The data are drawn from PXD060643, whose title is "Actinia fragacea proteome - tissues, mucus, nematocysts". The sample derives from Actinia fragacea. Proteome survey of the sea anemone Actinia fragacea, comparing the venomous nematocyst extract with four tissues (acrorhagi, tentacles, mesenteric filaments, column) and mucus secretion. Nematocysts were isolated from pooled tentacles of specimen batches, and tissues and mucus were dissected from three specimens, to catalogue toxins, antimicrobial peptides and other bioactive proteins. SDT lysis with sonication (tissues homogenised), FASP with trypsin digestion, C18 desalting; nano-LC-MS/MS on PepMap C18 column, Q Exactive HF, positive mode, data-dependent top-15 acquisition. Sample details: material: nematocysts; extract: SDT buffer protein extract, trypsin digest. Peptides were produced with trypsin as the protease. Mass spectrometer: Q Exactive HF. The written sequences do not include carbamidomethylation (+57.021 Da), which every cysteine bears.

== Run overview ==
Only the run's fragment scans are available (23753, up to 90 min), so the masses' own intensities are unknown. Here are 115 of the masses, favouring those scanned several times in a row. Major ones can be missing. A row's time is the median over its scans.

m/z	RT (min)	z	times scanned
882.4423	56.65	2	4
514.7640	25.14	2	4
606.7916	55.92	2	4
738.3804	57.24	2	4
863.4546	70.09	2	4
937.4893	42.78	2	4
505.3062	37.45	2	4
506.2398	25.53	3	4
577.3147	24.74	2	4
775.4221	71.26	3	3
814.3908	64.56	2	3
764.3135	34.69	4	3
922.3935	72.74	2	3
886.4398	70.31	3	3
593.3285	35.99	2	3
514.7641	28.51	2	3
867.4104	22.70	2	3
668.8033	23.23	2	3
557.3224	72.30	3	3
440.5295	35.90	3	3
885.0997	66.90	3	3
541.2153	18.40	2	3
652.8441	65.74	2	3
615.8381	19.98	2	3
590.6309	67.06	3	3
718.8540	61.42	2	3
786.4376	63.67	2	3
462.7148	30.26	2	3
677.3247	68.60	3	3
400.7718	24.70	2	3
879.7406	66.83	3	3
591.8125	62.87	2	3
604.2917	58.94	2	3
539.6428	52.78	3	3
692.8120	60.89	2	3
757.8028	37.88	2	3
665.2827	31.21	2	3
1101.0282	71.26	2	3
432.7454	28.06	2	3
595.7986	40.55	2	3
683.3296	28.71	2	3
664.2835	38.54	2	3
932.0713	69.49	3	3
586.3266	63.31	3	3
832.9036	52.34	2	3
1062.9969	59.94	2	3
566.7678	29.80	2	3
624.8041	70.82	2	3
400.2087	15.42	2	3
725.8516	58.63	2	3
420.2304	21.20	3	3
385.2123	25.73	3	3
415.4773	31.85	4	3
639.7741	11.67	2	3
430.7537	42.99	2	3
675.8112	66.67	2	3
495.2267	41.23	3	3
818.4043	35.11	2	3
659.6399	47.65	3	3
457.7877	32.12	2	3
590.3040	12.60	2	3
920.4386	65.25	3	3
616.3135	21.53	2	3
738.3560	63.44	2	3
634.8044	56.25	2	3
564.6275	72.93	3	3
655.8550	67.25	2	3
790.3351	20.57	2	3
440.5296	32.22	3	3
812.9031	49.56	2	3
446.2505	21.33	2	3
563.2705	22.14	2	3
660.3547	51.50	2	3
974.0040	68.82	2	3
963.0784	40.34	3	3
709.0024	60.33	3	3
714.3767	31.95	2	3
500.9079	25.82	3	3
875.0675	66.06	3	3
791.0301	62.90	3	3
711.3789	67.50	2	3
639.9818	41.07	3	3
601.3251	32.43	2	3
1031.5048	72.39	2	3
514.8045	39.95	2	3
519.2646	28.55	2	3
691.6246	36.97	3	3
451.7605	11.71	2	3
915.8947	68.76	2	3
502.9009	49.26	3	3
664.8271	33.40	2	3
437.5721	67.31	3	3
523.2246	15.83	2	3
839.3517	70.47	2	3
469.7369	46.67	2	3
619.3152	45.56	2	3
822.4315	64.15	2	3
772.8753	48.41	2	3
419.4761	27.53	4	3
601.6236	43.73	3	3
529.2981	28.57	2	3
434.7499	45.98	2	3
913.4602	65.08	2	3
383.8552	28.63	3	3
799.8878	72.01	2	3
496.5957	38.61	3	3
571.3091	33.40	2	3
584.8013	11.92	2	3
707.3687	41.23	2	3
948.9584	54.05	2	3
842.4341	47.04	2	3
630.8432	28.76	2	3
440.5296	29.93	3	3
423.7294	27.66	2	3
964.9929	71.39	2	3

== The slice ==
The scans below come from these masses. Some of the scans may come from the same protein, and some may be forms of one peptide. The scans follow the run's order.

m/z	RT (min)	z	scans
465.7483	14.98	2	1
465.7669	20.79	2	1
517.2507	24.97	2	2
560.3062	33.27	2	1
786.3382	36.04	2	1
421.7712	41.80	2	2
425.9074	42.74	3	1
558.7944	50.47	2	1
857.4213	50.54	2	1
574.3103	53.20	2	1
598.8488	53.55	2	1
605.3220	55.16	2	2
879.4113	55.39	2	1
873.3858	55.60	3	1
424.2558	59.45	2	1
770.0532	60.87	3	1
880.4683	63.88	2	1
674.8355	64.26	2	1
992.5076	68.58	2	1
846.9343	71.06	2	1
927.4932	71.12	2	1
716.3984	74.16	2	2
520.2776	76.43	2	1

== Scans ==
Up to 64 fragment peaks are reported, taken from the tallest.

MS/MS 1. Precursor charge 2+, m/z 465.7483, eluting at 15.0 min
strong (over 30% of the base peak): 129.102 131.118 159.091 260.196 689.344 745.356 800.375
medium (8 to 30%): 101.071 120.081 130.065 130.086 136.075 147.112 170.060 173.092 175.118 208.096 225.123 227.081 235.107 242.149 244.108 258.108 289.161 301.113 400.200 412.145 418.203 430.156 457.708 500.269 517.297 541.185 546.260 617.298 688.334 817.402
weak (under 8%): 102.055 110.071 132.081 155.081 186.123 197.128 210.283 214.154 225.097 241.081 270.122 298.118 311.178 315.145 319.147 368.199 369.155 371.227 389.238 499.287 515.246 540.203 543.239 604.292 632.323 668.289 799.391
Assigned peaks: y1 +K at 147.112, y2 +L at 260.196, y3 +E at 389.238, y4 +Q at 517.297, y5 +D at 632.323, y6 +G at 689.344, y7 +Q at 817.402, b2 +LQ at 242.149, y1-H2O at 129.102, y1-NH3 at 130.086, y3-H2O at 371.227, y4-H2O at 499.287, y4-NH3 at 500.269, y7-H2O at 799.391, y7-NH3 at 800.375, y7-H2O^2 at 400.200, b2-NH3 at 225.123, a2 at 214.154, int QGD at 301.113, int GDQE at 430.156, imm(Q) at 101.071, imm(E) at 102.055
Putative IDs: {"LQGDQELK": 0.99}
From: phosphoenolpyruvate mutase (LOC116289673, A0A6P8HIR7, Actinia tenebrosa)
Probable second peptide in the scan: WGAAQEGGR, charge 2, m/z 466.22; its peaks: y1 at 175.118, b2 at 244.108, y3 at 289.161, b3 at 315.145, y4 at 418.203, y5 at 546.260, y6 at 617.298, y7 at 688.334, y8 at 745.356

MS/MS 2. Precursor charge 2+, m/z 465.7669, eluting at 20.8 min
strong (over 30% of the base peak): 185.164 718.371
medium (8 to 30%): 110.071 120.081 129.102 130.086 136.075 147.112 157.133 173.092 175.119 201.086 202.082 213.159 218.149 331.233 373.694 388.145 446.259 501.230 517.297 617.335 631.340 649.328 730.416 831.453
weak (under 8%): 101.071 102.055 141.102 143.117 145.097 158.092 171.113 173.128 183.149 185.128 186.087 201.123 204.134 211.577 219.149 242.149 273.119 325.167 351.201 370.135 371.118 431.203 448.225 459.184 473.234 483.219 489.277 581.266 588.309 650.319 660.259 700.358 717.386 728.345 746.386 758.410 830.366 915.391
Assigned peaks: y1 +K at 147.112, y2 +A at 218.149, y3 +I at 331.233, y4 +D at 446.259, y5 +A at 517.297, y6 +N at 631.340, y7 +S at 718.371, y8 +L at 831.453, b2 +VL at 213.159, y1-H2O at 129.102, y1-NH3 at 130.086, y2-NH3 at 201.123, y7-H2O at 700.358, a2 at 185.164, int IA-CO at 157.133, int NA-CO at 158.092, int IA at 185.128, int NA at 186.087, int SN at 202.082, int SNA at 273.119, int SNAD at 388.145
Putative IDs: {"VLSNADIAK": 0.99}
From: Programmed cell death protein 4 (LOC116296343, A0A6P8HUW4, Actinia tenebrosa)

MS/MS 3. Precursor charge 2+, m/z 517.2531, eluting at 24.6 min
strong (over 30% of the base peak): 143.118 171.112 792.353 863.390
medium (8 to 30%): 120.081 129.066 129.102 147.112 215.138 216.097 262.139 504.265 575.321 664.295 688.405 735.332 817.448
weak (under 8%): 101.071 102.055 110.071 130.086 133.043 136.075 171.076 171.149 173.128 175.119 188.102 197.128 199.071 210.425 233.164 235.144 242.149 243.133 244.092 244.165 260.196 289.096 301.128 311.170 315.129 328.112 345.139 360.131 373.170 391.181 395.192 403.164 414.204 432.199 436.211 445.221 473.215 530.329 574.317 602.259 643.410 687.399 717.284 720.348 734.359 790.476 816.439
Assigned peaks: y1 +K at 147.112, y2 +D at 262.139, y3 +E at 391.181, y4 +L at 504.265, y5 +C at 664.295, y6 +A at 735.332, y7 +G at 792.353, y8 +A at 863.390, y8^2 at 432.199, b2 +GI at 171.112, b3 +A at 242.149, y1-H2O at 129.102, y1-NH3 at 130.086, y3-H2O at 373.170, a2 at 143.118, int AG-CO at 101.071, int AG at 129.066, int LE-CO at 215.138, int LE at 243.133, int GAC at 289.096, int AGAC at 360.131, int CLE at 403.164, imm(E) at 102.055, imm(C(cam)) at 133.043
Putative IDs: {"GIAGACLEDK": 0.99}
From: phosphoenolpyruvate mutase (LOC116289673, A0A6P8HIR7, Actinia tenebrosa)

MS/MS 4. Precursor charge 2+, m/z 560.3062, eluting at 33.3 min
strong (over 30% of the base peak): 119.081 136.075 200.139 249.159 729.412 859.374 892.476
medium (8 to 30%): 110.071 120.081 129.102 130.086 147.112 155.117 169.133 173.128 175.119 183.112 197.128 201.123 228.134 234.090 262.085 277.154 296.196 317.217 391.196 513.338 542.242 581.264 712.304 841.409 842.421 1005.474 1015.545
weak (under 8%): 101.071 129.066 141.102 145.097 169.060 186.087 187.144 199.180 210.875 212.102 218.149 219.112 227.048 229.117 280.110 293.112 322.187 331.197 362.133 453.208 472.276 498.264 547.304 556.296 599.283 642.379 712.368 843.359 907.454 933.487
Assigned peaks: y1 +K at 147.112, y2 +A at 218.149, y3 +V at 317.217, y5 +PV at 513.338, y6 +E at 642.379, y7 +S at 729.412, y8 +Y at 892.476, b2 +NL at 228.134, b3 +Y at 391.196, y1-H2O at 129.102, y1-NH3 at 130.086, y2-NH3 at 201.123, a2 at 200.139, int PVV at 296.196, imm(Y) at 136.075
Putative IDs: {"NLYSEPVVAK": 0.99}
From: Vacuolar protein sorting-associated protein 13A-like (LOC116294988, A0A6P8HSY8, Actinia tenebrosa)
Probable second peptide in the scan: TCFMQYDR, charge 2, m/z 560.73; its peaks: y1 at 175.119, b2 at 262.085, y3 at 453.208, y4 at 581.264, y5 at 712.304, y6 at 859.374

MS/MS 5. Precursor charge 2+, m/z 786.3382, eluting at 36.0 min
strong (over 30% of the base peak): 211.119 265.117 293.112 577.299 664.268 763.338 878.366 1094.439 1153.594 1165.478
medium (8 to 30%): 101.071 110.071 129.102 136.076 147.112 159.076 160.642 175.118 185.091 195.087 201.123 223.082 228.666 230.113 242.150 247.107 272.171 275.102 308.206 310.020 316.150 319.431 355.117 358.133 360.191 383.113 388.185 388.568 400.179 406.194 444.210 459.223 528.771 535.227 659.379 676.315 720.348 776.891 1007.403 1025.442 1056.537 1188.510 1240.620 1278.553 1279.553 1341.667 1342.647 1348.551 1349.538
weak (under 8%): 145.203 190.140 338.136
Assigned peaks: y1 +R at 175.118, y4 +EAC at 535.227, y5 +E at 664.268, y6 +V at 763.338, y7 +D at 878.366, y8 +E at 1007.403, y9 +S at 1094.439, y11 +LA at 1278.553, b2 +EY at 293.112, b3 +L at 406.194, b10 at 1165.478, b2-H2O at 275.102, b3-H2O at 388.185, b4-H2O at 459.223, a2 at 265.117, int AS at 159.076, imm(Y) at 136.076, y11+i at 1279.553
Putative IDs: {"EYLASEDVEEACR picked at isotope +1": 0.99}
From: Programmed cell death protein 4 (LOC116296343, A0A6P8HUW4, Actinia tenebrosa)

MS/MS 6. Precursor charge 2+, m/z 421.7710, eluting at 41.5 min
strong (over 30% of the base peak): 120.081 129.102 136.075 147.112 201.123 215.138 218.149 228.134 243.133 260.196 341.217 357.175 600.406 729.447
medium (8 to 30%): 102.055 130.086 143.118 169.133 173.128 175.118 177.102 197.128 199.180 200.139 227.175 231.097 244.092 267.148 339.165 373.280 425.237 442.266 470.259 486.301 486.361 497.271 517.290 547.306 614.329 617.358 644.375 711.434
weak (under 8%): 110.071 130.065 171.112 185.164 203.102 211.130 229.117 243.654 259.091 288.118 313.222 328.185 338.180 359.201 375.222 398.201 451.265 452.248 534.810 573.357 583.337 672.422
Assigned peaks: y1 +K at 147.112, y2 +L at 260.196, y3 +I at 373.280, y4 +L at 486.361, y5 +N at 600.406, y6 +E at 729.447, b2 +LE at 243.133, b3 +N at 357.175, b4 +L at 470.259, y1-H2O at 129.102, y1-NH3 at 130.086, y6-H2O at 711.434, b3-H2O at 339.165, b4-H2O at 452.248, a2 at 215.138, a4 at 442.266, int NLI at 341.217, imm(E) at 102.055
Putative IDs: {"LENLILK": 0.98}
From: Vacuolar protein sorting-associated protein 13A-like (LOC116294988, A0A6P8HSY8, Actinia tenebrosa)

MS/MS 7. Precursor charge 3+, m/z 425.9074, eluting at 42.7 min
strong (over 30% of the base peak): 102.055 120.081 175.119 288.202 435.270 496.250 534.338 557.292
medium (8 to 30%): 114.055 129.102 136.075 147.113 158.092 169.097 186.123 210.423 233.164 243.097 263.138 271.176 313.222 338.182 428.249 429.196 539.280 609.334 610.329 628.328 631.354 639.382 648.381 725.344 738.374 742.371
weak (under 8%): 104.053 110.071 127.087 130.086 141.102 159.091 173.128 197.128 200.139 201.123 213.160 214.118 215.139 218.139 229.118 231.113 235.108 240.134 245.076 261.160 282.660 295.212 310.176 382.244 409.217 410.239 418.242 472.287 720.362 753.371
Assigned peaks: y1 +R at 175.119, y2 +L at 288.202, y3 +F at 435.270, y3^2 at 218.139, y4 +V at 534.338, y5 +N at 648.381, b2 +KA at 200.139, b3 +L at 313.222, b4 +D at 428.249, b5 +E at 557.292, b6 +A at 628.328, b7 +N at 742.371, y1-NH3 at 158.092, y2-NH3 at 271.176, y3-NH3 at 418.242, y5-NH3 at 631.354, b3-H2O at 295.212, b4-H2O at 410.239, b5-H2O at 539.280, b7-NH3 at 725.344, int NV-CO at 186.123, int LD-CO at 201.123, int NV at 214.118, int LD at 229.118, int FL-CO at 233.164, int DE at 245.076, int FL at 261.160, int ALDE at 429.196, imm(E) at 102.055, imm(F) at 120.081
Putative IDs: {"KALDEANVFLR": 0.99}
From: Programmed cell death protein 4 (LOC116296343, A0A6P8HUW4, Actinia tenebrosa)

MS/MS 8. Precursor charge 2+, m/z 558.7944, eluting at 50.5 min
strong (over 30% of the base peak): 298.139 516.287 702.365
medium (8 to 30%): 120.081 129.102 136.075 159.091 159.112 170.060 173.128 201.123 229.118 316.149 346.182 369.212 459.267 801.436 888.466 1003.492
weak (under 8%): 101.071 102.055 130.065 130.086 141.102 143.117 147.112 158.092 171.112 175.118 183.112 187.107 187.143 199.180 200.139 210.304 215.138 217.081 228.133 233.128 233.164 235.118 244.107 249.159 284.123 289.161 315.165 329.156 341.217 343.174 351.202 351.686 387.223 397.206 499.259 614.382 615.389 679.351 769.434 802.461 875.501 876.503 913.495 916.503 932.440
Assigned peaks: y1 +R at 175.118, y3 +GG at 289.161, y4 +G at 346.182, y5 +I at 459.267, y6 +G at 516.287, y7 +W at 702.365, y7^2 at 351.686, y8 +V at 801.436, y9 +S at 888.466, y10 +D at 1003.492, b2 +LD at 229.118, b3 +S at 316.149, y1-NH3 at 158.092, y4-NH3 at 329.156, y6-NH3 at 499.259, y7-NH3^2 at 343.174, b3-H2O at 298.139, b4-H2O at 397.206, a2 at 201.123, int GI-CO at 143.117, int SV-CO at 159.112, int GI at 171.112, int SV at 187.107, int GIG at 228.133, int WG at 244.107, imm(W) at 159.091
Putative IDs: {"LDSVWGIGGGR": 0.99}
From: Programmed cell death protein 4 (LOC116296343, A0A6P8HUW4, Actinia tenebrosa)

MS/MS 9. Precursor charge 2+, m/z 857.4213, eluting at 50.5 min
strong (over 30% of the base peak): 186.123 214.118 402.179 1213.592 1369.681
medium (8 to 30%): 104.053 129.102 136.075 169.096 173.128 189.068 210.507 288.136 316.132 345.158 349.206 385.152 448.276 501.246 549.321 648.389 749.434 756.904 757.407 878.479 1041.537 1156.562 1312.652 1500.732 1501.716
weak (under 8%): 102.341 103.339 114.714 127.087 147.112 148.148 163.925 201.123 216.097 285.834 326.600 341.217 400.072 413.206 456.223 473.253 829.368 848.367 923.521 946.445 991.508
Assigned peaks: y1 +K at 147.112, y3 +TT at 349.206, y4 +V at 448.276, y5 +T at 549.321, y6 +V at 648.389, y7 +T at 749.434, y8 +E at 878.479, y9 +Y at 1041.537, y10 +D at 1156.562, y11 +G at 1213.592, y12 +V at 1312.652, y13 +G at 1369.681, y14 +M at 1500.732, b2 +NV at 214.118, b3 +M at 345.158, b4 +G at 402.179, b5 +V at 501.246, y1-H2O at 129.102, b4-NH3 at 385.152, a2 at 186.123, a5 at 473.253, int TV-CO at 173.128, int MG at 189.068, int TV at 201.123, int VMG at 288.136, imm(M) at 104.053, imm(Y) at 136.075
Putative IDs: {"NVMGVGDYETVTVTTK": 0.99}
From: Hemicentin-2-like (LOC116303020, A0A6P8IN86, Actinia tenebrosa)

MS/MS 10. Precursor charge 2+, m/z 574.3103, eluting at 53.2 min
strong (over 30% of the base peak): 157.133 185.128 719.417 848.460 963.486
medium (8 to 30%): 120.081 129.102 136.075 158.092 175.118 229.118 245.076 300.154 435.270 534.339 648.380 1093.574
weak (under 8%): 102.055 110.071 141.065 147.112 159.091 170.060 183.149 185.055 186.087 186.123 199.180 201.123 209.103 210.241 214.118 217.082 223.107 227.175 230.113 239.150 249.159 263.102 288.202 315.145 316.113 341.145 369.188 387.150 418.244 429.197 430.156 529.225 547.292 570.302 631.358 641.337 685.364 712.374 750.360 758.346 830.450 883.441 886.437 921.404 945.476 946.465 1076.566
Relative to scan 7, the neutral mass is about 128.09 Da lighter. Recurring here: scan 7's y1, y2, y3, y4 and y5. Moved by the same mass: that scan's b3 to 185.128 (b2 here), b4 to 300.154 (b3 here), b5 to 429.197 (b4 here).
Assigned peaks: y1 +R at 175.118, y2 +L at 288.202, y3 +F at 435.270, y4 +V at 534.339, y5 +N at 648.380, y6 +A at 719.417, y7 +E at 848.460, y8 +D at 963.486, y9 +L at 1076.566, b2 +AL at 185.128, b3 +D at 300.154, b4 +E at 429.197, y1-NH3 at 158.092, y3-NH3 at 418.244, y5-NH3 at 631.358, y7-H2O at 830.450, y8-H2O at 945.476, y8-NH3 at 946.465, a2 at 157.133, int AN at 186.087, int NV-CO at 186.123, int LD-CO at 201.123, int NV at 214.118, int DE-CO at 217.082, int LD at 229.118, int DE at 245.076, int DEA at 316.113, int DEAN at 430.156, imm(E) at 102.055, imm(F) at 120.081
Putative IDs: {"ALDEANVFLR": 0.99}
From: Programmed cell death protein 4 (LOC116296343, A0A6P8HUW4, Actinia tenebrosa)

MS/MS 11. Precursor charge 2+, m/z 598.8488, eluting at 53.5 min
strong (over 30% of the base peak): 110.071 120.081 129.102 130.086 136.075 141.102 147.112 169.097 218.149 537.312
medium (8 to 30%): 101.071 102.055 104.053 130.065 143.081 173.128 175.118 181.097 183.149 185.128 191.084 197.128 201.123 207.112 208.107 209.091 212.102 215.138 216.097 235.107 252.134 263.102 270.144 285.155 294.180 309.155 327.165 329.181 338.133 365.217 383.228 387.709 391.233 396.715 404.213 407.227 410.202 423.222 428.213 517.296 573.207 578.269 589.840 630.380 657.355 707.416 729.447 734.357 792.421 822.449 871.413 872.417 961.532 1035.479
Assigned peaks: y1 +K at 147.112, y2 +A at 218.149, y4 +AD at 404.213, y5 +L at 517.296, y6 +L at 630.380, y7 +V at 729.447, y1-H2O at 129.102, y1-NH3 at 130.086, y2-NH3 at 201.123, b2-H2O at 208.107, b2-NH3 at 209.091, b3-NH3 at 338.133, b9-H2O at 961.532, a1 at 101.071, a3 at 327.165, parent-H2O^2 at 589.840, imm(E) at 102.055
Putative IDs: {"QPEIVLLADAK": 0.99}
From: Vacuolar protein sorting-associated protein 13A-like (LOC116294988, A0A6P8HSY8, Actinia tenebrosa)

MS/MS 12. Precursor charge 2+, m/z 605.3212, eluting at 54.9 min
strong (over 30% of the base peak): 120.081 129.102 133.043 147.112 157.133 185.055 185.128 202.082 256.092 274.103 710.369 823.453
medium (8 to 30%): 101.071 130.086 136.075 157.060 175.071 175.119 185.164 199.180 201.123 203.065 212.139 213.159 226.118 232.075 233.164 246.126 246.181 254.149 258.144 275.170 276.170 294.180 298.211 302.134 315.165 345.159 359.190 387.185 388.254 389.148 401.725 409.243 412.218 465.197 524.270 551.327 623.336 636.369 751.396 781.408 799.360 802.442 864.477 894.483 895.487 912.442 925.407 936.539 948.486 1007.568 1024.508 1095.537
Assigned peaks: y1 +K at 147.112, y2 +V at 246.181, y3 +Y at 409.243, y4 +D at 524.270, y5 +V at 623.336, y6 +S at 710.369, y7 +L at 823.453, y8 +L at 936.539, y9 +A at 1007.568, b2 +DS at 203.065, b3 +A at 274.103, b4 +L at 387.185, y1-H2O at 129.102, y1-NH3 at 130.086, b2-H2O at 185.055, b3-H2O at 256.092, a2 at 175.071, a4 at 359.190, int AL-CO at 157.133, int AL at 185.128, int LS at 201.123, int ALL at 298.211, int SVD at 302.134, int SVDY at 465.197, imm(Y) at 136.075
Putative IDs: {"DSALLSVDYVK": 0.99}
From: Vacuolar protein sorting-associated protein 13A-like (LOC116294988, A0A6P8HSY8, Actinia tenebrosa)

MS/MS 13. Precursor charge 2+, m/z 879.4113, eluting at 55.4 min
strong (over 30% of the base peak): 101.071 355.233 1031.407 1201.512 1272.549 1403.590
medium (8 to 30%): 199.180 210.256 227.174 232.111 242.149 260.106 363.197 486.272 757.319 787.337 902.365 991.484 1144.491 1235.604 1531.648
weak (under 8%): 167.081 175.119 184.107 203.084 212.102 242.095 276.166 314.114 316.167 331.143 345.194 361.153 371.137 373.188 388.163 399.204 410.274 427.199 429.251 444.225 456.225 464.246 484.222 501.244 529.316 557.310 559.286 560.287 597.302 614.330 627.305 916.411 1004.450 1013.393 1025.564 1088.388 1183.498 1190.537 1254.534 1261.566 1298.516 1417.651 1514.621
Assigned peaks: y1 +R at 175.119, y2 +T at 276.166, y3 +S at 363.197, y4 +T at 464.246, y5 +Y at 627.305, y6 +C at 787.337, y7 +D at 902.365, y8 +E at 1031.407, y9 +I at 1144.491, y10 +G at 1201.512, y11 +A at 1272.549, y12 +M at 1403.590, y13 +Q at 1531.648, b2 +LL at 227.174, b3 +Q at 355.233, b4 +M at 486.272, b5 +A at 557.310, b6 +G at 614.330, y8-H2O at 1013.393, y10-H2O at 1183.498, y11-H2O at 1254.534, y13-NH3 at 1514.621, y13-H2O^2 at 757.319, b6-NH3 at 597.302, a2 at 199.180, a5 at 529.316, int MA at 203.084, int QM-CO at 232.111, int LQ at 242.149, int QM at 260.106, int QMA at 331.143, int LQM at 373.188, int QMAG at 388.163, int LQMA at 444.225, imm(Q) at 101.071
Putative IDs: {"LLQMAGIEDCYTSTR": 0.99}
From: Small ribosomal subunit protein uS5 (LOC116291172, A0A6P8HCJ6, Actinia tenebrosa)

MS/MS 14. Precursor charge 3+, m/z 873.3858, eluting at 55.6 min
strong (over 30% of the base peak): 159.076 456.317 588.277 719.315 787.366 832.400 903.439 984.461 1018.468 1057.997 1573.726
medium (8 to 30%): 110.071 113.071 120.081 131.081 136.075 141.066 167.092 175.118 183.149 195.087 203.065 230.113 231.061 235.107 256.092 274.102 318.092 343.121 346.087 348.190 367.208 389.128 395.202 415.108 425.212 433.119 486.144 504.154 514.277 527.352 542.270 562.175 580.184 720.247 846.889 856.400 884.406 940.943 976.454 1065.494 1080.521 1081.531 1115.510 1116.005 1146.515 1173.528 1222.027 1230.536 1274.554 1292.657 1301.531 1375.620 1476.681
Assigned peaks: y1 +R at 175.118, y3 +SY at 425.212, y4 +Y at 588.277, y5 +M at 719.315, y21^2 at 1230.536, b2 +AS at 159.076, b3 +D at 274.102, y21-NH3^2 at 1222.027, b2-H2O at 141.066, b3-H2O at 256.092, a2 at 131.081, int FSI at 348.190, int SIGH at 395.202, imm(H) at 110.071, imm(F) at 120.081, imm(Y) at 136.075
Putative IDs: {"ASDEDFSIGHPTTQQDAVMYSYR": 0.85}
From: Vacuolar protein sorting-associated protein 13A-like (LOC116294988, A0A6P8HSY8, Actinia tenebrosa)

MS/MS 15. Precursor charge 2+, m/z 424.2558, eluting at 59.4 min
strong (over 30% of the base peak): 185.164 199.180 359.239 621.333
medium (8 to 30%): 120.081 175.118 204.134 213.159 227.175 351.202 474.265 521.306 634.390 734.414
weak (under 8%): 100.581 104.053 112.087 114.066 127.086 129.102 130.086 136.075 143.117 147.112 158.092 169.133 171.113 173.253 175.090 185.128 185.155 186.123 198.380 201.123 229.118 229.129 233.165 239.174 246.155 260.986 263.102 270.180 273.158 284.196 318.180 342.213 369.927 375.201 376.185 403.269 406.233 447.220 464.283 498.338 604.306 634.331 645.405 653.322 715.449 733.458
Assigned peaks: y1 +R at 175.118, y2 +A at 246.155, y3 +L at 359.239, y4 +D at 474.265, y5 +F at 621.333, y6 +L at 734.414, b2 +LL at 227.175, y1-NH3 at 158.092, y2-NH3 at 229.129, y3-NH3 at 342.213, y5-NH3 at 604.306, a2 at 199.180, int LA at 185.128, int DL-CO at 201.123, int DL at 229.118, int FD at 263.102, int LFD at 376.185, int FDLA at 447.220, imm(R-NH3) at 112.087, imm(F) at 120.081
Putative IDs: {"LLFDLAR": 0.99}
From: Glucose-6-phosphate isomerase (LOC116289815, A0A6P8HIW4, Actinia tenebrosa)
Probable second peptide in the scan: IVIGLFGK, charge 2, m/z 423.78; its peaks: y1 at 147.112, y2 at 204.134, b2 at 213.159, y3 at 351.202, y4 at 464.283, y5 at 521.306, y6 at 634.390, y7 at 733.458

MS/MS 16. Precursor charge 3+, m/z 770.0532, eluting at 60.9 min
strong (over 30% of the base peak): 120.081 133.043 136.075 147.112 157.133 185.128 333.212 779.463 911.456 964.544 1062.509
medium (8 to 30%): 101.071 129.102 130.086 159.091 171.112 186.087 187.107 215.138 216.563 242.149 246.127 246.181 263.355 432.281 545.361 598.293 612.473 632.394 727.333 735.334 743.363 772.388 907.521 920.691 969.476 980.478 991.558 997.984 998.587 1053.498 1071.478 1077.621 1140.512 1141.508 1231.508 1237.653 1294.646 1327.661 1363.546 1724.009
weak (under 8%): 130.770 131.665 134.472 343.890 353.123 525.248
Assigned peaks: y1 +K at 147.112, y2 +V at 246.181, y3 +S at 333.212, y4 +V at 432.281, y5 +L at 545.361, y6 +S at 632.394, y7 +F at 779.463, y8 +Q at 907.521, y9 +G at 964.544, y10 +L at 1077.621, y11 +C at 1237.653, y17^2 at 969.476, y18^2 +G at 997.984, y19^2 +E at 1062.509, b2 +AL at 185.128, b7 at 743.363, b9 +PA at 911.456, b10 +C at 1071.478, b11 +C at 1231.508, y1-H2O at 129.102, y1-NH3 at 130.086, y19-H2O^2 at 1053.498, a2 at 157.133, int LG at 171.112, int GQ at 186.087, int VS at 187.107, imm(Q) at 101.071, imm(F) at 120.081, imm(C(cam)) at 133.043
Putative IDs: {"ALEGTRDPACCLGQFSLVSVK": 0.99}
From: Vacuolar protein sorting-associated protein 13A-like (LOC116294988, A0A6P8HSY8, Actinia tenebrosa)

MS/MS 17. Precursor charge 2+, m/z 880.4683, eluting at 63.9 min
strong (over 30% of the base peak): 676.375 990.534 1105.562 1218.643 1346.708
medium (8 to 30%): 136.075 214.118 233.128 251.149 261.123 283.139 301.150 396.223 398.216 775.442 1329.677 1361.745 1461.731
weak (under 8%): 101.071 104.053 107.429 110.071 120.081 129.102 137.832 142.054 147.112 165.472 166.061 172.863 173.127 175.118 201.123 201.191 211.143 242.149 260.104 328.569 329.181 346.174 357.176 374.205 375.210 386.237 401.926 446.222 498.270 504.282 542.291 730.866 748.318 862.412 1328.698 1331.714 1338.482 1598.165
Assigned peaks: y1 +R at 175.118, y6 at 676.375, y7 +V at 775.442, y9 +SQ at 990.534, y10 +D at 1105.562, y11 +I at 1218.643, y12 +Q at 1346.708, b2 +VN at 214.118, b3 +S at 301.150, b5 +IQ at 542.291, y12-H2O at 1328.698, y12-NH3 at 1329.677, b3-H2O at 283.139, b4-H2O at 396.223, int SI-CO at 173.127, int SI at 201.123, int IQ at 242.149, int SIQ at 329.181, int QID at 357.176, imm(Q) at 101.071, imm(F) at 120.081
Putative IDs: {"VNSIQIDSQVPGSIFR": 0.99}
From: Vacuolar protein sorting-associated protein 13A-like (LOC116294988, A0A6P8HSY8, Actinia tenebrosa)

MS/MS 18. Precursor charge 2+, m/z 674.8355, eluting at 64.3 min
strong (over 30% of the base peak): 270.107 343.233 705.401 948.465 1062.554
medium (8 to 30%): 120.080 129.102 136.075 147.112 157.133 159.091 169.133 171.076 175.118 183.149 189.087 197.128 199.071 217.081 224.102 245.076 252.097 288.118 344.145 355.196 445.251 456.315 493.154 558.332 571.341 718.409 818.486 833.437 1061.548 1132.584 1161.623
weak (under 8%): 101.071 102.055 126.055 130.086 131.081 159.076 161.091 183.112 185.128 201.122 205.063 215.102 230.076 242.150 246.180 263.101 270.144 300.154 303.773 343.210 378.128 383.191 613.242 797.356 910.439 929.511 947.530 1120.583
Assigned peaks: y1 +K at 147.112, y2 +V at 246.180, y3 +P at 343.233, y4 +L at 456.315, y5 +D at 571.341, y6 +F at 718.409, y7 +D at 833.437, y8 +D at 948.465, y9 +L at 1061.548, y10 +A at 1132.584, b2 +ES at 217.081, b3 +A at 288.118, y1-H2O at 129.102, y1-NH3 at 130.086, b2-H2O at 199.071, b3-H2O at 270.107, b4-H2O at 383.191, b6-H2O at 613.242, a1 at 102.055, a2 at 189.087, int SA-CO at 131.081, int AL-CO at 157.133, int SA at 159.076, int PV-CO at 169.133, int AL at 185.128, int PV at 197.128, int DF at 263.101, int ALD at 300.154, int LDD at 344.145, int DDF at 378.128, int DDFD at 493.154, imm(F) at 120.080
Putative IDs: {"ESALDDFDLPVK": 0.99}
From: Vacuolar protein sorting-associated protein 13A-like (LOC116294988, A0A6P8HSY8, Actinia tenebrosa)

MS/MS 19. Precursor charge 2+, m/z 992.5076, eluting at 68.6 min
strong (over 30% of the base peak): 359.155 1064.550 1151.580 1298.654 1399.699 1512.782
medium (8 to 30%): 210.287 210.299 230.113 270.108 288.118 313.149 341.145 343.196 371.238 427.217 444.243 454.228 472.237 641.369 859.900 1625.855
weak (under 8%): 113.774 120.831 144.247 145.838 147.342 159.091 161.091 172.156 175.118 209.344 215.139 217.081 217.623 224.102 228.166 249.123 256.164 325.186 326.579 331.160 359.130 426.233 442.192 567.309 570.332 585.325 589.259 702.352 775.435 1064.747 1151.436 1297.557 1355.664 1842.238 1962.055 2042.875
Assigned peaks: y1 +R at 175.118, y3 +PV at 371.238, y6 +GAA at 570.332, y7 +A at 641.369, y10 +PYY at 1064.550, y11 +S at 1151.580, y12 +F at 1298.654, y13 +T at 1399.699, y14 +I at 1512.782, y15 +I at 1625.855, b2 +ES at 217.081, b3 +A at 288.118, b4 +A at 359.155, b5 +I at 472.237, b6 +I at 585.325, b3-H2O at 270.108, b4-H2O at 341.145, b5-H2O at 454.228, b6-H2O at 567.309, a4 at 331.160, a5 at 444.243, int IT at 215.139, int SAA at 230.113, int TF at 249.123, int AAI at 256.164, int SAAI at 343.196
Putative IDs: {"ESAAIITFSPYYAGAAPVR": 0.90}
From: Vacuolar protein sorting-associated protein 13A-like (LOC116294988, A0A6P8HSY8, Actinia tenebrosa)

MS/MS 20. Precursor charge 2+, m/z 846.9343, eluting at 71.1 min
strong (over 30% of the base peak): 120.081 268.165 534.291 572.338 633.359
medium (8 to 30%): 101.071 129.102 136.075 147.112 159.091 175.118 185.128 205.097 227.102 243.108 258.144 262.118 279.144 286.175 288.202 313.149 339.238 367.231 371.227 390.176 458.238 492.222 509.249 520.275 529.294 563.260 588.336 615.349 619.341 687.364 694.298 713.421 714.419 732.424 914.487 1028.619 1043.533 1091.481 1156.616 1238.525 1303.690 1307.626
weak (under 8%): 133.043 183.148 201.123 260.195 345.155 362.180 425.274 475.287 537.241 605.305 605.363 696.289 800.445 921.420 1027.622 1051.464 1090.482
Assigned peaks: y1 +K at 147.112, y2 +L at 260.195, y4 +SQ at 475.287, y5 +P at 572.338, y6 +D at 687.364, y7 +L at 800.445, y8 +N at 914.487, y9 +E at 1043.533, y10 +L at 1156.616, y11 +F at 1303.690, b2 +FG at 205.097, b3 +G at 262.118, b4 +Q at 390.176, b5 +F at 537.241, y1-H2O at 129.102, y3-NH3 at 371.227, a4 at 362.180, a5 at 509.249, int GGQ at 243.108, int PSQ at 313.149, imm(Q) at 101.071, imm(F) at 120.081
Putative IDs: {"FGGQFLENLDPSQLK": 0.99}
From: Vacuolar protein sorting-associated protein 13A-like (LOC116294988, A0A6P8HSY8, Actinia tenebrosa)

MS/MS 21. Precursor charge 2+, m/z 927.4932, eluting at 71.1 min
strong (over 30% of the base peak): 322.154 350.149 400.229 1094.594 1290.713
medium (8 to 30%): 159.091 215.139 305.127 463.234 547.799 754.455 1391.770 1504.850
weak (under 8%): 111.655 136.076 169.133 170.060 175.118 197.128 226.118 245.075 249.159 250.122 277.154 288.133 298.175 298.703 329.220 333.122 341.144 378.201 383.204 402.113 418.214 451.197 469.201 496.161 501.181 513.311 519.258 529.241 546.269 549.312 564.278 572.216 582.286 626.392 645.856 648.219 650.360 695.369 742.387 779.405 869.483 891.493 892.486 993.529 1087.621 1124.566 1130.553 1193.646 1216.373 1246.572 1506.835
Assigned peaks: y1 +R at 175.118, y4 +PGA at 400.229, y5 +I at 513.311, y6 +I at 626.392, y7 +Q at 754.455, y8 +D at 869.483, y10 +PQ at 1094.594, y10^2 at 547.799, y11 +V at 1193.646, y12 +P at 1290.713, y12^2 at 645.856, y13 +T at 1391.770, y14 +L at 1504.850, b2 +WY at 350.149, b3 +L at 463.234, b4 +T at 564.278, y4-NH3 at 383.204, b4-H2O at 546.269, b6-H2O at 742.387, a2 at 322.154, int PV-CO at 169.133, int PV at 197.128, int LT at 215.139, int PQ at 226.118, int YL-CO at 249.159, int YL at 277.154, int TPV at 298.175, int PQD at 341.144, int YLT at 378.201, int PQDQ at 469.201, int PQDQI at 582.286, int PQDQII at 695.369, imm(Y) at 136.076, imm(W) at 159.091
Putative IDs: {"WYLTPVPQDQIIPGAR": 0.90}
From: Vacuolar protein sorting-associated protein 13A-like (LOC116294988, A0A6P8HSY8, Actinia tenebrosa)

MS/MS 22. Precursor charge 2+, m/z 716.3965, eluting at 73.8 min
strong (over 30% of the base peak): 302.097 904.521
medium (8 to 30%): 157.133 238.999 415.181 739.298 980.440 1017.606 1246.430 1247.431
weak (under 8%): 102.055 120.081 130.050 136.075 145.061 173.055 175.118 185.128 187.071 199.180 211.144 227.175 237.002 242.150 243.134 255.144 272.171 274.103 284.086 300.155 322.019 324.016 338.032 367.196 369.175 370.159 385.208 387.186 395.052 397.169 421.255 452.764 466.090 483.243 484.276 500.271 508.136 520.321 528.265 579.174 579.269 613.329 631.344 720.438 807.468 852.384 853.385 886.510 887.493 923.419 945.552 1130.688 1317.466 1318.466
Assigned peaks: y1 +R at 175.118, y3 +FV at 421.255, y4 +V at 520.321, y6 +SI at 720.438, y7 +S at 807.468, y8 +P at 904.521, y8^2 at 452.764, y9 +I at 1017.606, y10 +I at 1130.688, b2 +DG at 173.055, b3 +E at 302.097, b4 +I at 415.181, b5 +I at 528.265, y8-H2O at 886.510, y8-NH3 at 887.493, b3-H2O at 284.086, b4-H2O at 397.169, a2 at 145.061, a3 at 274.103, a4 at 387.186, a5 at 500.271, int GE at 187.071, int II-CO at 199.180, int IP at 211.144, int II at 227.175, int EI at 243.134, int GEI at 300.155, int IPSS at 385.208, int PSSIV at 484.276, int PSSIVF at 631.344, imm(E) at 102.055, imm(F) at 120.081
Putative IDs: {"DGEIIPSSIVFVR": 0.99}
From: Vacuolar protein sorting-associated protein 13A-like (LOC116294988, A0A6P8HSY8, Actinia tenebrosa)

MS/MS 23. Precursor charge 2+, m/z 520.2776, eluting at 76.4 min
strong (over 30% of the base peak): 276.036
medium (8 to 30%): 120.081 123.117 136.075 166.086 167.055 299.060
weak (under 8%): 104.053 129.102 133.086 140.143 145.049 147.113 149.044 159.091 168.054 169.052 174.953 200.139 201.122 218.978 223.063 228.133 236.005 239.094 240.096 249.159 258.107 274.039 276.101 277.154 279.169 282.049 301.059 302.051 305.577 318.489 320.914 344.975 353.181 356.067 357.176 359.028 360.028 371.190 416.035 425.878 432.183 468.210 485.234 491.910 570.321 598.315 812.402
Assigned peaks: y1 +F at 166.086, y2 +L at 279.169, b2 +NL at 228.133, b3 +E at 357.176, b4 +Q at 485.234, b5 +I at 598.315, b4-NH3 at 468.210, a2 at 200.139, a5 at 570.321, int LEQ-H2O at 353.181, int LEQ at 371.190, imm(F) at 120.081, imm(Y) at 136.075
Putative IDs: {"NLEQIYLF": 0.99}
From: Small ribosomal subunit protein uS5 (LOC116291172, A0A6P8HCJ6, Actinia tenebrosa)

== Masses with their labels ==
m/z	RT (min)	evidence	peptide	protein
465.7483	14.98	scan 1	LQGDQELK	phosphoenolpyruvate mutase (A0A6P8HIR7)
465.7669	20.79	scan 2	VLSNADIAK	Programmed cell death protein 4 (A0A6P8HUW4)
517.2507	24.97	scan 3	GIAGACLEDK	phosphoenolpyruvate mutase (A0A6P8HIR7)
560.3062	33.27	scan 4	NLYSEPVVAK	Vacuolar protein sorting-associated protein 13A-like (A0A6P8HSY8)
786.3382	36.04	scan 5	EYLASEDVEEACR picked at isotope +1	Programmed cell death protein 4 (A0A6P8HUW4)
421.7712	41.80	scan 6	LENLILK	Vacuolar protein sorting-associated protein 13A-like (A0A6P8HSY8)
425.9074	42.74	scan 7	KALDEANVFLR	Programmed cell death protein 4 (A0A6P8HUW4)
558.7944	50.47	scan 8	LDSVWGIGGGR	Programmed cell death protein 4 (A0A6P8HUW4)
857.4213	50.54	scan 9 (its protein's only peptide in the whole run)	NVMGVGDYETVTVTTK	Hemicentin-2-like (A0A6P8IN86) (rests on one peptide)
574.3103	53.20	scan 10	ALDEANVFLR	Programmed cell death protein 4 (A0A6P8HUW4)
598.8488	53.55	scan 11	QPEIVLLADAK	Vacuolar protein sorting-associated protein 13A-like (A0A6P8HSY8)
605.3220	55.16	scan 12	DSALLSVDYVK	Vacuolar protein sorting-associated protein 13A-like (A0A6P8HSY8)
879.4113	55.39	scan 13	LLQMAGIEDCYTSTR	Small ribosomal subunit protein uS5 (A0A6P8HCJ6)
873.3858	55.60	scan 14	ASDEDFSIGHPTTQQDAVMYSYR	Vacuolar protein sorting-associated protein 13A-like (A0A6P8HSY8)
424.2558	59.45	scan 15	LLFDLAR	Glucose-6-phosphate isomerase (A0A6P8HIW4)
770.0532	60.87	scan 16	ALEGTRDPACCLGQFSLVSVK	Vacuolar protein sorting-associated protein 13A-like (A0A6P8HSY8)
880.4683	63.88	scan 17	VNSIQIDSQVPGSIFR	Vacuolar protein sorting-associated protein 13A-like (A0A6P8HSY8)
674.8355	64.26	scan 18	ESALDDFDLPVK	Vacuolar protein sorting-associated protein 13A-like (A0A6P8HSY8)
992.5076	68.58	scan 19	ESAAIITFSPYYAGAAPVR	Vacuolar protein sorting-associated protein 13A-like (A0A6P8HSY8)
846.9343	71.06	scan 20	FGGQFLENLDPSQLK	Vacuolar protein sorting-associated protein 13A-like (A0A6P8HSY8)
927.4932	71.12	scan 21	WYLTPVPQDQIIPGAR	Vacuolar protein sorting-associated protein 13A-like (A0A6P8HSY8)
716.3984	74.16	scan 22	DGEIIPSSIVFVR	Vacuolar protein sorting-associated protein 13A-like (A0A6P8HSY8)
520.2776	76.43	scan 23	NLEQIYLF	Small ribosomal subunit protein uS5 (A0A6P8HCJ6)

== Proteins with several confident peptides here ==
- Scans 1 and 3: 2 peptides of phosphoenolpyruvate mutase (LOC116289673, A0A6P8HIR7, Actinia tenebrosa). These scans cover residues 131-140 and 302-309 of its 319 residues.
- Scans 2, 5, 7, 8 and 10: 5 peptides of Programmed cell death protein 4 (LOC116296343, A0A6P8HUW4, Actinia tenebrosa). These scans cover residues 194-202, 258-268, 276-286 and 302-314 of its 434 residues.
- Scans 4, 6, 11, 12, 14, 16, 17, 18, 19, 20, 21 and 22: 12 peptides of Vacuolar protein sorting-associated protein 13A-like (LOC116294988, A0A6P8HSY8, Actinia tenebrosa). These scans cover residues 14-28, 38-56, 73-82, 984-994, 1448-1468, 1604-1614, 1742-1757, 1874-1886, 2671-2693, 2844-2862 and 3093-3108 of its 3641 residues.
- Scans 13 and 23: 2 peptides of Small ribosomal subunit protein uS5 (LOC116291172, A0A6P8HCJ6, Actinia tenebrosa). These scans cover residues 61-68 and 197-211 of its 276 residues.